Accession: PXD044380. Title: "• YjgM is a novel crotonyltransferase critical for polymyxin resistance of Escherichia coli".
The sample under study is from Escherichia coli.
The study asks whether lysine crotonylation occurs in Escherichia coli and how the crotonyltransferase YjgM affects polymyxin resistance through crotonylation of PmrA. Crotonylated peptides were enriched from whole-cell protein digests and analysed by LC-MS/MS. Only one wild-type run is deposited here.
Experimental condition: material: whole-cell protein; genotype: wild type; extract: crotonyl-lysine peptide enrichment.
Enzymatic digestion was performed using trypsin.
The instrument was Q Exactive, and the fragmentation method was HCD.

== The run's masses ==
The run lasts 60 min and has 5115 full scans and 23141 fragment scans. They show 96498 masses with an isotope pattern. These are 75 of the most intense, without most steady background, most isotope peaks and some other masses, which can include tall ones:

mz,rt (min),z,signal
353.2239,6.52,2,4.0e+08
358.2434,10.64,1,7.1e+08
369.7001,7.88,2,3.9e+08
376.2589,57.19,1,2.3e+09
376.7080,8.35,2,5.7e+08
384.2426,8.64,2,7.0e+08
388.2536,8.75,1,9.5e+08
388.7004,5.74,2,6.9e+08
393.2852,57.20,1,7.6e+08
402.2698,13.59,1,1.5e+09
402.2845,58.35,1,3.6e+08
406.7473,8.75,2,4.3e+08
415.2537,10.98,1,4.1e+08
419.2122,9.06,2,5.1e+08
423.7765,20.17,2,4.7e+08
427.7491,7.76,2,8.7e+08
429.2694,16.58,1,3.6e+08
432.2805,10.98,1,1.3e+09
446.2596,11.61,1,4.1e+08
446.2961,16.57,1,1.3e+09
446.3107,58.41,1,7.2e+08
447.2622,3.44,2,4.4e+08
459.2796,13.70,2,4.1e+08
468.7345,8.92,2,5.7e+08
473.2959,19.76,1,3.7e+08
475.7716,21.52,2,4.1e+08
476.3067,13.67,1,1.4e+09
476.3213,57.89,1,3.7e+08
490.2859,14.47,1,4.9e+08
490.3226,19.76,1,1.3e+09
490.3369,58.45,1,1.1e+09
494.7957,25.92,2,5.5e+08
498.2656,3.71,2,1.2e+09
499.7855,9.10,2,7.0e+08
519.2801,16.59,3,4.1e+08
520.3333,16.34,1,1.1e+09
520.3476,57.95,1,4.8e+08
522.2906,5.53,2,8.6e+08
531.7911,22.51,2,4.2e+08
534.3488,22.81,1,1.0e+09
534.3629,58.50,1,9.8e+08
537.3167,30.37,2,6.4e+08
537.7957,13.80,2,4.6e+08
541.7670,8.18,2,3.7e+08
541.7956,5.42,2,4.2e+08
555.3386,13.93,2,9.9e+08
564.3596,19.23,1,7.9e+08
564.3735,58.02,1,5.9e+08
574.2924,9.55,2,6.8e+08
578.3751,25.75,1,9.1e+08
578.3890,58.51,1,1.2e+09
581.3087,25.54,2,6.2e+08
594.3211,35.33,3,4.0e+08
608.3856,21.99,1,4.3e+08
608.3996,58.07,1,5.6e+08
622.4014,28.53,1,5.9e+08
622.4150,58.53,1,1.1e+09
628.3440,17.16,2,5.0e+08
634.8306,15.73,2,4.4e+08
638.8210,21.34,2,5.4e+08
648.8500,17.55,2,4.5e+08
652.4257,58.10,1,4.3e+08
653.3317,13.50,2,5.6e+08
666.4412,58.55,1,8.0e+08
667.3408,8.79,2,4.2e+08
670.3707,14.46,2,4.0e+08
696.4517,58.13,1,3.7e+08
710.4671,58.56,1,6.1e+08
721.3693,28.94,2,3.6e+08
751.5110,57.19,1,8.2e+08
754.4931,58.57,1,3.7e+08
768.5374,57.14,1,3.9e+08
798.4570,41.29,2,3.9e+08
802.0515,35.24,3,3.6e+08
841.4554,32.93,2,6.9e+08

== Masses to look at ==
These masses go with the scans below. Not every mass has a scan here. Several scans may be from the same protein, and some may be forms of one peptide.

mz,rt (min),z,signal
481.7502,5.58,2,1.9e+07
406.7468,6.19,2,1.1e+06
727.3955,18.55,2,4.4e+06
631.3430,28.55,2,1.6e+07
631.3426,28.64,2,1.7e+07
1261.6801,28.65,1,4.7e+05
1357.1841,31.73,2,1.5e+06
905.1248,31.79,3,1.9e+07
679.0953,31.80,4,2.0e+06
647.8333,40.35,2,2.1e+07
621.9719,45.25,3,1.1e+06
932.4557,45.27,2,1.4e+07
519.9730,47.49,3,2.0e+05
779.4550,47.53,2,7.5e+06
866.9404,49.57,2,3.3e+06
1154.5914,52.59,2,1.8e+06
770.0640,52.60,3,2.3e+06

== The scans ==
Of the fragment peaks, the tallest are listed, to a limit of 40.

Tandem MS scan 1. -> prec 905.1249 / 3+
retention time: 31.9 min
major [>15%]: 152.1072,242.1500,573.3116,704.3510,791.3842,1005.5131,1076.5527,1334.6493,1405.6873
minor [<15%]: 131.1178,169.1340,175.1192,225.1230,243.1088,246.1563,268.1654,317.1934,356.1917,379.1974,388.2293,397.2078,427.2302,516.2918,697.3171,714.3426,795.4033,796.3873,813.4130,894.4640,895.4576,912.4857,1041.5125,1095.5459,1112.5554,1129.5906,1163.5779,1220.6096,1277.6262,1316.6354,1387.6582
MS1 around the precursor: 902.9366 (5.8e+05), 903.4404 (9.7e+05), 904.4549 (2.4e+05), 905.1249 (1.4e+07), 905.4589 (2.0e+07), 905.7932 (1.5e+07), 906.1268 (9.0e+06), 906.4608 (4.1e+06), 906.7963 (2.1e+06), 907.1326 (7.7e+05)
Fragment annotation: y1 = 175.1192, b2-NH3 = 225.1230, b2 = 242.1500, int QN = 243.1088, y2 = 246.1563, int AK[Crotonyl] = 268.1654, y3 = 317.1934, b3 = 356.1917, int EAK[Crotonyl]-H2O = 379.1974, y4 = 388.2293, int EAK[Crotonyl] = 397.2078, b4 = 427.2302, y5 = 516.2918, y6 = 573.3116, b7-NH3 = 697.3171, y7 = 704.3510, b7 = 714.3426, y8 = 791.3842, b8-H2O = 795.4033, b8-NH3 = 796.3873, b8 = 813.4130, b9-H2O = 894.4640, b9-NH3 = 895.4576, b9 = 912.4857, y10 = 1005.5131, b10 = 1041.5125, y11 = 1076.5527, b11 = 1112.5554, y12 = 1163.5779, y13 = 1220.6096, y14 = 1277.6262, y15-H2O = 1316.6354, y15 = 1334.6493, y16 = 1405.6873
Potential peptides:
- IQNAGTEVVEAK[Crotonyl]AGGGSATLSMGQAAAR - near certain, 99%

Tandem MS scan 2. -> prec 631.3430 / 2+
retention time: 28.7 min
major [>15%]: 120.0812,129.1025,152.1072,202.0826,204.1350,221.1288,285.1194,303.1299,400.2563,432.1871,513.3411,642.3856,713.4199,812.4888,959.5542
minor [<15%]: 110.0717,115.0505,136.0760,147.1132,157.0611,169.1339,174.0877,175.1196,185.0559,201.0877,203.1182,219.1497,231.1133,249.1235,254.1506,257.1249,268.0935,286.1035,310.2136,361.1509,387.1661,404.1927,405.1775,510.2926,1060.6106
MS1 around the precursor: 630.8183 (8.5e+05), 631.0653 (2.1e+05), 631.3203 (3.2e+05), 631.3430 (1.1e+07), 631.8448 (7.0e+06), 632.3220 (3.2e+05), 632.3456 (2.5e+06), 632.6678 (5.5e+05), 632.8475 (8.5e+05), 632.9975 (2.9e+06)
Fragment annotation: F immonium = 120.0812, y1-H2O = 129.1025, y1 = 147.1132, a2 = 174.0877, b2-NH3 = 185.0559, int AE = 201.0877, b2 = 202.0826, y2 = 204.1350, int TF-CO = 221.1288, int TF-H2O = 231.1133, int TF = 249.1235, int K[Crotonyl]G = 254.1506, b3-H2O = 285.1194, b3-NH3 = 286.1035, b3 = 303.1299, int LK[Crotonyl] = 310.2136, y3 = 400.2563, b4-H2O = 432.1871, int AELK[Crotonyl] = 510.2926, y4 = 513.3411, y5 = 642.3856, y6 = 713.4199, y7 = 812.4888, y8 = 959.5542, y9 = 1060.6106
Potential peptides:
- SNTFVAELK[Crotonyl]GK - near certain, 99%

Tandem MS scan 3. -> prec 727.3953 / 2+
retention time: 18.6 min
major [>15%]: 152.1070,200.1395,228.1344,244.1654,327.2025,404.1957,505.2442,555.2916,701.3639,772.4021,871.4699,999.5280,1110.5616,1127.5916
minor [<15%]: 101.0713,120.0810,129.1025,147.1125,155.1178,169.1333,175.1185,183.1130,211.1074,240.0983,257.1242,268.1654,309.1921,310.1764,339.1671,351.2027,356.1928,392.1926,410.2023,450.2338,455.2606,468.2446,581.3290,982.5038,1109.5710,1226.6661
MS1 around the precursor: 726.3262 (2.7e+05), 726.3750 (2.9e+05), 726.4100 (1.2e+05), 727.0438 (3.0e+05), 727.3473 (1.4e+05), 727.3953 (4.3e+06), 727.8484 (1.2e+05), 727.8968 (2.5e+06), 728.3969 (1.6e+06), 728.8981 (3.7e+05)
Fragment annotation: Q immonium = 101.0713, y1-H2O = 129.1025, y1 = 147.1125, a2 = 200.1395, b2-NH3 = 211.1074, b2 = 228.1344, y2 = 244.1654, int QQ = 257.1242, int AK[Crotonyl] = 268.1654, b3-H2O = 309.1921, b3-NH3 = 310.1764, b3 = 327.2025, int VQQ = 356.1928, y3 = 404.1957, b4 = 455.2606, y4 = 505.2442, y9-H2O++ = 555.2916, y5 = 701.3639, y6 = 772.4021, y7 = 871.4699, y8-NH3 = 982.5038, y8 = 999.5280, y9-H2O = 1109.5710, y9-NH3 = 1110.5616, y9 = 1127.5916, y10 = 1226.6661
Potential peptides:
- NLVQQVAK[Crotonyl]TC[Carbamidomethyl]PK - near certain, 99%

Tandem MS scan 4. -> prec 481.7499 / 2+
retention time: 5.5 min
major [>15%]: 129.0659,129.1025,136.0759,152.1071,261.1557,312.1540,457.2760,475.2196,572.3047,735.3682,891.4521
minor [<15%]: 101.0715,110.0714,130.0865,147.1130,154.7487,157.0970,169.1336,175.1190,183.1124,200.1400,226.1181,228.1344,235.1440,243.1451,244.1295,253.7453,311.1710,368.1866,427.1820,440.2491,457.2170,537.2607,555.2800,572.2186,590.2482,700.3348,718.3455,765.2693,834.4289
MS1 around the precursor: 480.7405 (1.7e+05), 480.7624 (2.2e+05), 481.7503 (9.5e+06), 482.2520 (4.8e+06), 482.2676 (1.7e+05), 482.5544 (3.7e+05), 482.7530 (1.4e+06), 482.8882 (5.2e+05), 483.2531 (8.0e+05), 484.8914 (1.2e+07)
Fragment annotation: a2 = 101.0715, b2 = 129.0659, y1-H2O = 129.1025, y1-NH3 = 130.0865, Y immonium = 136.0759, y1 = 147.1130, int GV = 157.0970, a3 = 200.1400, b3 = 228.1344, y2-H2O = 243.1451, y2-NH3 = 244.1295, y2 = 261.1557, int K[Crotonyl]N = 311.1710, int DK[Crotonyl] = 312.1540, y5++ = 368.1866, y3-NH3 = 440.2491, y3 = 457.2760, int YDK[Crotonyl] = 475.2196, y4-NH3 = 555.2800, y4 = 572.3047, y5-NH3 = 718.3455, y5 = 735.3682, y6 = 834.4289, y7 = 891.4521
Potential peptides:
- AGVYDK[Crotonyl]NK - near certain, 99%

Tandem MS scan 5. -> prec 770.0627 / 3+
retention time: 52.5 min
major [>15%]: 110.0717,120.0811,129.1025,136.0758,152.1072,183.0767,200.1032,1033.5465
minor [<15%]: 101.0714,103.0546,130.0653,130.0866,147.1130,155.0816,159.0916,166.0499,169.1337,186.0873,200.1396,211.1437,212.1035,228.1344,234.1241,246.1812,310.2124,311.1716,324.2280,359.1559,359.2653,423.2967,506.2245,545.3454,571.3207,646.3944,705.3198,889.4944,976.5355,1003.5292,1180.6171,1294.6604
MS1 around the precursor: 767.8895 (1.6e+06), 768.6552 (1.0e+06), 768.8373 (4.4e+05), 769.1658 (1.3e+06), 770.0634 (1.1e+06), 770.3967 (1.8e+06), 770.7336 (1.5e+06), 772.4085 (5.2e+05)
Fragment annotation: Q immonium = 101.0714, F immonium = 120.0811, y1-H2O = 129.1025, y1-NH3 = 130.0866, y1 = 147.1130, W immonium = 159.0916, b2-NH3 = 183.0767, b2 = 200.1032, y2 = 246.1812, int IK[Crotonyl] = 310.2124, int K[Crotonyl]N = 311.1716, int TDAA = 359.1559, y3 = 359.2653, y4 = 545.3454, int IK[Crotonyl]NF = 571.3207, y5 = 646.3944, b7 = 705.3198, y7 = 889.4944, y8 = 976.5355, y9 = 1033.5465, y10 = 1180.6171, y11 = 1294.6604
Potential peptides:
- AQFTDAAIK[Crotonyl]NFGSGWTWLVK - near certain, 99%

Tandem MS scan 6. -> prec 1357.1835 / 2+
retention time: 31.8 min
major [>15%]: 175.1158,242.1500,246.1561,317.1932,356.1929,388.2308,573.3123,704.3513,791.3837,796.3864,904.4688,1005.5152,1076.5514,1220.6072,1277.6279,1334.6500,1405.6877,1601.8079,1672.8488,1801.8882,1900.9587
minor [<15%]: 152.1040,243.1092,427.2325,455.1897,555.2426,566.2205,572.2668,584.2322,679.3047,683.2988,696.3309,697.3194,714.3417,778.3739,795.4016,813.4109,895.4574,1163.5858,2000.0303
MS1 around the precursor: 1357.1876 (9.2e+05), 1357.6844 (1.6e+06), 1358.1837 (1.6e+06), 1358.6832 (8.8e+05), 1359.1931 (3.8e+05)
Same neutral mass as scan 1, in a different charge state and at about the same time. Shared peaks include that scan's y8, y10, y11, y12, y13, y14, y15 and y16.
Fragment annotation: b2 = 242.1500, int QN = 243.1092, y2 = 246.1561, y3 = 317.1932, b3 = 356.1929, y4 = 388.2308, b4 = 427.2325, y6 = 573.3123, b7-H2O = 696.3309, b7-NH3 = 697.3194, y7 = 704.3513, b7 = 714.3417, y8 = 791.3837, b8-H2O = 795.4016, b8-NH3 = 796.3864, b8 = 813.4109, b9-NH3 = 895.4574, y9 = 904.4688, y10 = 1005.5152, y11 = 1076.5514, y12 = 1163.5858, y13 = 1220.6072, y14 = 1277.6279, y15 = 1334.6500, y16 = 1405.6877, y17 = 1601.8079, y18 = 1672.8488, y19 = 1801.8882, y20 = 1900.9587, y21 = 2000.0303
Potential peptides:
- IQNAGTEVVEAK[Crotonyl]AGGGSATLSMGQAAAR - near certain, 99%

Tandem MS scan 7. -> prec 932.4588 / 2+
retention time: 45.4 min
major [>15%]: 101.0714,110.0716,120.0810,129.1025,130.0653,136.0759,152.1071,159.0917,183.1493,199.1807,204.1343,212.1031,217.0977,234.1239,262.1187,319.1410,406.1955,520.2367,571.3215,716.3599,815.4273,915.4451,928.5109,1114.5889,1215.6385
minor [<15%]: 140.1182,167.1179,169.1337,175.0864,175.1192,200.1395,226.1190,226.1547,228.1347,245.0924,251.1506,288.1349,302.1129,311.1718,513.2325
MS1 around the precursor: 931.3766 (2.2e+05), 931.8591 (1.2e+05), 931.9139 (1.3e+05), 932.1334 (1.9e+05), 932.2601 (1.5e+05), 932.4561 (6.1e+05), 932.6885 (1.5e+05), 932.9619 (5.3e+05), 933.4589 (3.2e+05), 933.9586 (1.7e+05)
Fragment annotation: F immonium = 120.0810, y1-H2O = 129.1025, W immonium = 159.0917, y2 = 204.1343, a2 = 234.1239, b2-NH3 = 245.0924, b2 = 262.1187, int WT = 288.1349, b3-NH3 = 302.1129, int K[Crotonyl]N = 311.1718, b3 = 319.1410, y4 = 406.1955, int K[Crotonyl]NSD = 513.2325, y5 = 520.2367, y6 = 716.3599, y7 = 815.4273, y8 = 928.5109, y9 = 1114.5889, y10 = 1215.6385
Potential peptides:
- NFGSGWTWLVK[Crotonyl]NSDGK - near certain, 99%

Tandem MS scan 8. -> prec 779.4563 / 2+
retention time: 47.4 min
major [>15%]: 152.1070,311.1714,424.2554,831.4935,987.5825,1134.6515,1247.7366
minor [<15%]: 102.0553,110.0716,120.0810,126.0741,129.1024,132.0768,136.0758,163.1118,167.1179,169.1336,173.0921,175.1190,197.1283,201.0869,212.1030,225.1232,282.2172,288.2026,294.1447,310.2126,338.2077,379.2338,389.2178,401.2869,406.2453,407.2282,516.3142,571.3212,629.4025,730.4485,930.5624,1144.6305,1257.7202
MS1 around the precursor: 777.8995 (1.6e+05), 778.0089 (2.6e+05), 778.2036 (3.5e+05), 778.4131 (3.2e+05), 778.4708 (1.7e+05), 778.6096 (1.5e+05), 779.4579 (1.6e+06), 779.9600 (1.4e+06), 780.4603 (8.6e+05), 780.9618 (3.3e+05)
Fragment annotation: F immonium = 120.0810, y1 = 175.1190, int K[Crotonyl]L-CO = 282.2172, y2 = 288.2026, b2-NH3 = 294.1447, int K[Crotonyl]L = 310.2126, b2 = 311.1714, y3 = 401.2869, b3-H2O = 406.2453, b3-NH3 = 407.2282, b3 = 424.2554, y4 = 516.3142, b4 = 571.3212, y5 = 629.4025, y6 = 730.4485, y7 = 831.4935, y8 = 930.5624, y9 = 987.5825, y10 = 1134.6515, y11 = 1247.7366
Potential peptides:
- NK[Crotonyl]LFGVTTLDIIR - near certain, 99%

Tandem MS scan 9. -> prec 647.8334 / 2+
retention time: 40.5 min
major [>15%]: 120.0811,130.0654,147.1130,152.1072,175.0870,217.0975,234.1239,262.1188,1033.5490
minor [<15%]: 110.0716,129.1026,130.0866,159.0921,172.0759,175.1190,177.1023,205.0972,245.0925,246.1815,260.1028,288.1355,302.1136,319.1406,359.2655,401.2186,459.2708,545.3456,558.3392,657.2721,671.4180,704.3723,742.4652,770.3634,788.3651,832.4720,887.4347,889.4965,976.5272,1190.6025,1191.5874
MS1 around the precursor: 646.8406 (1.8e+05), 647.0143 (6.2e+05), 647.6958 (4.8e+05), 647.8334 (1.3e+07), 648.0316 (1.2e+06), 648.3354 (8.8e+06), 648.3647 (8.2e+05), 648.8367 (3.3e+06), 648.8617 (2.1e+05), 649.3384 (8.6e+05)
Against scan 7, the neutral mass is about 569.25 Da lighter. The peaks in common include scan 7's b2 and b3. Shifted by that mass: that scan's y6 to 147.1130 (y1 here), y7 to 246.1815 (y2 here), y8 to 359.2655 (y3 here), y9 to 545.3456 (y4 here).
Fragment annotation: F immonium = 120.0811, y1-H2O = 129.1026, y1-NH3 = 130.0866, y1 = 147.1130, W immonium = 159.0921, int FG-CO = 177.1023, int FG = 205.0972, a2 = 234.1239, b2-NH3 = 245.0925, y2 = 246.1815, b2 = 262.1188, int WT = 288.1355, b3-NH3 = 302.1136, b3 = 319.1406, y3 = 359.2655, int TWL = 401.2186, y4 = 545.3456, y6 = 832.4720, y7 = 889.4965, y8 = 976.5272, y9 = 1033.5490
Potential peptides:
- NFGSGWTWLVK - near certain, 99%

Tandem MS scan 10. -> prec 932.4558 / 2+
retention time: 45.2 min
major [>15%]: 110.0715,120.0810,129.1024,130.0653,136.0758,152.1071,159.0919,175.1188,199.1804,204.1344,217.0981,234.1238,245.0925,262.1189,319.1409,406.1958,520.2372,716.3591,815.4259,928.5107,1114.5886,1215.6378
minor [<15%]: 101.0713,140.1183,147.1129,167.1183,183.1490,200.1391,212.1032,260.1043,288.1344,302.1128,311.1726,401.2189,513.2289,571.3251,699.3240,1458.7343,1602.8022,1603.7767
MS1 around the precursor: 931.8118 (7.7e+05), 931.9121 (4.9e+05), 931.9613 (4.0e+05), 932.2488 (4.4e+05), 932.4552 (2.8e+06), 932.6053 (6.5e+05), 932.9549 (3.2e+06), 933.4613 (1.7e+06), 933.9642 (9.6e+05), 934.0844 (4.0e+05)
Same precursor as scan 7 and at about the same time. Shared peaks include scan 7's y2, y4, y5, y6, y7, y8, y9 and y10.
Fragment annotation: F immonium = 120.0810, y1-H2O = 129.1024, y1 = 147.1129, W immonium = 159.0919, y2 = 204.1344, a2 = 234.1238, b2-NH3 = 245.0925, b2 = 262.1189, int WT = 288.1344, b3-NH3 = 302.1128, int K[Crotonyl]N = 311.1726, b3 = 319.1409, int TWL = 401.2189, y4 = 406.1958, int K[Crotonyl]NSD = 513.2289, y5 = 520.2372, y6 = 716.3591, y7 = 815.4259, y8 = 928.5107, y9 = 1114.5886, y10 = 1215.6378, y14 = 1602.8022
Potential peptides:
- NFGSGWTWLVK[Crotonyl]NSDGK - near certain, 99%

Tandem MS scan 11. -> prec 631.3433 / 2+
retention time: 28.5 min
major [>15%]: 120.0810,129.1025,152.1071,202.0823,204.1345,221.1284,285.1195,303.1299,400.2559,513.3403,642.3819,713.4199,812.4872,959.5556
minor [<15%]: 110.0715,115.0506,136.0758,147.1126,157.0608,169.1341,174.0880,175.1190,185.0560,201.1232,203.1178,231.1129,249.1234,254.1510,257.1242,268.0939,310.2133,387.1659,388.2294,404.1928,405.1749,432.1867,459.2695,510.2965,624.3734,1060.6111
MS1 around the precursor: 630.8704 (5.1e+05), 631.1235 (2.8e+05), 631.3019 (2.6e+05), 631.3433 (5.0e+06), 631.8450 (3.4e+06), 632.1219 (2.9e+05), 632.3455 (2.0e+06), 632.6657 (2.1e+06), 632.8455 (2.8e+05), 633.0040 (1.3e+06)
The same precursor as scan 2 and at about the same time. Shared peaks include scan 2's y2, y3, y4, y5, y6, y7, y8 and y9.
Fragment annotation: F immonium = 120.0810, y1-H2O = 129.1025, y1 = 147.1126, a2 = 174.0880, b2-NH3 = 185.0560, b2 = 202.0823, y2 = 204.1345, int TF-CO = 221.1284, int TF-H2O = 231.1129, int TF = 249.1234, int K[Crotonyl]G = 254.1510, b3-H2O = 285.1195, b3 = 303.1299, int LK[Crotonyl] = 310.2133, y3 = 400.2559, b4-H2O = 432.1867, int AELK[Crotonyl] = 510.2965, y4 = 513.3403, y5-H2O = 624.3734, y5 = 642.3819, y6 = 713.4199, y7 = 812.4872, y8 = 959.5556, y9 = 1060.6111
Potential peptides:
- SNTFVAELK[Crotonyl]GK - near certain, 99%

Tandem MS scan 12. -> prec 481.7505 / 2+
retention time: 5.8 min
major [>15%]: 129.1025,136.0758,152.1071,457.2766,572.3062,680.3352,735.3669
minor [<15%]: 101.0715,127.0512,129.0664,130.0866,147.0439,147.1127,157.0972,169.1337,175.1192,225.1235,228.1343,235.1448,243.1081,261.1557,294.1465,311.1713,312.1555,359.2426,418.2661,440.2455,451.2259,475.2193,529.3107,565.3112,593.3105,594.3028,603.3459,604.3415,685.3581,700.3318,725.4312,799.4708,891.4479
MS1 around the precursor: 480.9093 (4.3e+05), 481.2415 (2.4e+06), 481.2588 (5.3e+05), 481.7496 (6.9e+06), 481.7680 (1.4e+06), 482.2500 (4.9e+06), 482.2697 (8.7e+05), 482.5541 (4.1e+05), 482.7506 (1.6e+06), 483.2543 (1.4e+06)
Same precursor as scan 4 and at about the same time. Shared peaks include that scan's b2, b3, y1, y2, y3, y4 and y5.
Fragment annotation: a2 = 101.0715, b2 = 129.0664, y1-H2O = 129.1025, y1-NH3 = 130.0866, Y immonium = 136.0758, y1 = 147.1127, int GV = 157.0972, b3 = 228.1343, y2 = 261.1557, int K[Crotonyl]N = 311.1713, int DK[Crotonyl] = 312.1555, y3-NH3 = 440.2455, y3 = 457.2766, int YDK[Crotonyl] = 475.2193, y4 = 572.3062, y5 = 735.3669
Potential peptides:
- AGVYDK[Crotonyl]NK - near certain, 99%

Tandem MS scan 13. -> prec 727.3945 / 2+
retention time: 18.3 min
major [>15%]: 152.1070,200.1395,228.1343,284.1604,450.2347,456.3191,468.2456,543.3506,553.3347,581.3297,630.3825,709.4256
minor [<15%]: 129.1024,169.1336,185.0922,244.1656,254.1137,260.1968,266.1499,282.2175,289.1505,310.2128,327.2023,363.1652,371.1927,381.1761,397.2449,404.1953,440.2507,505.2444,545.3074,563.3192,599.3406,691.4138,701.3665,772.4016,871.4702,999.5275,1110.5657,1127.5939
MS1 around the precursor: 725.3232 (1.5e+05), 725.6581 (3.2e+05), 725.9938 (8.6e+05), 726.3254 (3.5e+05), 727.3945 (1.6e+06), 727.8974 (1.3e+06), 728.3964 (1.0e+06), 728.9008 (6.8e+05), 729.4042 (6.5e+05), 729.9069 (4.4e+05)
The same precursor as scan 3 and at about the same time. Shared peaks include scan 3's y2, y3, y4, y5, y6, y7, y8 and y9.
Fragment annotation: y1-H2O = 129.1024, a2 = 200.1395, b2 = 228.1343, y2 = 244.1656, b3 = 327.2023, y3 = 404.1953, y4 = 505.2444, y5 = 701.3665, y6 = 772.4016, y7 = 871.4702, y8 = 999.5275, y9-NH3 = 1110.5657, y9 = 1127.5939
Potential peptides:
- NLVQQVAK[Crotonyl]TC[Carbamidomethyl]PK - near certain, 99%

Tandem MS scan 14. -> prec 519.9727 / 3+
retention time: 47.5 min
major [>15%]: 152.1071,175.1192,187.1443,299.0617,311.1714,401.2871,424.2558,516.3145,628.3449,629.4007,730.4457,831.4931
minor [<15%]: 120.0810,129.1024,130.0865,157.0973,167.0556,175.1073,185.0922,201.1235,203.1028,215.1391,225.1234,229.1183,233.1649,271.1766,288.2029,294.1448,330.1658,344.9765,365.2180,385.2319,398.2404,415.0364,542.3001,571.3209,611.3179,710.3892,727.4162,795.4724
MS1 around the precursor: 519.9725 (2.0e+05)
Same neutral mass as scan 8, at another charge and at about the same time. The peaks in common include scan 8's b4, y1, y2, y3, y4, y5, y6 and y7.
Fragment annotation: F immonium = 120.0810, int GV-CO = 129.1024, int GV = 157.0973, int TT-CO = 175.1073, y1 = 175.1192, int TT-H2O = 185.0922, int TL-CO = 187.1443, int VT = 201.1235, int TT = 203.1028, int TL = 215.1391, int LD = 229.1183, y2-NH3 = 271.1766, y2 = 288.2029, b2-NH3 = 294.1448, b2 = 311.1714, int TLD = 330.1658, y3 = 401.2871, b3 = 424.2558, y4 = 516.3145, b4 = 571.3209, b5-NH3 = 611.3179, b5 = 628.3449, y5 = 629.4007, b6-NH3 = 710.3892, b6 = 727.4162, y6 = 730.4457, y7 = 831.4931
Potential peptides:
- NK[Crotonyl]LFGVTTLDIIR - near certain, 99%

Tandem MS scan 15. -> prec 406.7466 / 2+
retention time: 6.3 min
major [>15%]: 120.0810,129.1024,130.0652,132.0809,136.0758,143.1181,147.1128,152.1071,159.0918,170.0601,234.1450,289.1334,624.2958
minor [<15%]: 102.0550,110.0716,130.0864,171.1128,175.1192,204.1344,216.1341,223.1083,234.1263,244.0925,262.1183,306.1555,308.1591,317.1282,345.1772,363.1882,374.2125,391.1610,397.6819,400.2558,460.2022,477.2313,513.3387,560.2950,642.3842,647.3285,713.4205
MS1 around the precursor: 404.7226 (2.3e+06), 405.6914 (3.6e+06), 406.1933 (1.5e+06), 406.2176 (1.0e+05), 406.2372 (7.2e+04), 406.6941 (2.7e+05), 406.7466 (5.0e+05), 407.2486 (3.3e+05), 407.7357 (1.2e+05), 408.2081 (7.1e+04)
Fragment annotation: E immonium = 102.0550, y1-H2O = 129.1024, y1-NH3 = 130.0864, a2 = 143.1181, y1 = 147.1128, b2 = 171.1128, y2 = 204.1344, y3 = 400.2558, y4 = 513.3387, y5 = 642.3842, y6 = 713.4205
Potential peptides:
- VAELK[Crotonyl]GK - toss-up, 40%
- none of these - toss-up, 60%

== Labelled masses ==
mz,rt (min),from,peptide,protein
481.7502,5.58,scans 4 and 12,AGVYDK[Crotonyl]NK,mdh
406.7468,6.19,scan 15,VAELK[Crotonyl]GK (only a guess),"mdh, if the peptide is right"
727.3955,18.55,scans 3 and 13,NLVQQVAK[Crotonyl]TC[Carbamidomethyl]PK,mdh
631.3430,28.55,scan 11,SNTFVAELK[Crotonyl]GK,mdh
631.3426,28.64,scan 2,SNTFVAELK[Crotonyl]GK,mdh
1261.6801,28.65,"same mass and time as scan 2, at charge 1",SNTFVAELK[Crotonyl]GK,mdh
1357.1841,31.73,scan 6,IQNAGTEVVEAK[Crotonyl]AGGGSATLSMGQAAAR,mdh
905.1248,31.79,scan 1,IQNAGTEVVEAK[Crotonyl]AGGGSATLSMGQAAAR,mdh
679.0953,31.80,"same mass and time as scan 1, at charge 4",IQNAGTEVVEAK[Crotonyl]AGGGSATLSMGQAAAR,mdh
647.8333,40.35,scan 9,NFGSGWTWLVK,sodB
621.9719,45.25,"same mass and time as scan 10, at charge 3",NFGSGWTWLVK[Crotonyl]NSDGK,sodB
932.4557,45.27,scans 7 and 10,NFGSGWTWLVK[Crotonyl]NSDGK,sodB
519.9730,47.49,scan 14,NK[Crotonyl]LFGVTTLDIIR,mdh
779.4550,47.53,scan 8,NK[Crotonyl]LFGVTTLDIIR,mdh
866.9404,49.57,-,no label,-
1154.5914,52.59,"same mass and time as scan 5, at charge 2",AQFTDAAIK[Crotonyl]NFGSGWTWLVK,sodB
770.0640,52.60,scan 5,AQFTDAAIK[Crotonyl]NFGSGWTWLVK,sodB

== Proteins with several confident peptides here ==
- Scans 1, 2, 3, 4, 6, 8, 11, 12, 13 and 14: 5 peptides of Malate dehydrogenase (mdh, P61891). These scans cover residues 100-111, 135-164 and 206-233 of its 312 residues. Scan 15 may belong here too.
- Scans 5, 7, 9 and 10: 3 peptides of Superoxide dismutase [Fe] (sodB, P0AGD5). These scans cover residues 109-133 of its 193 residues.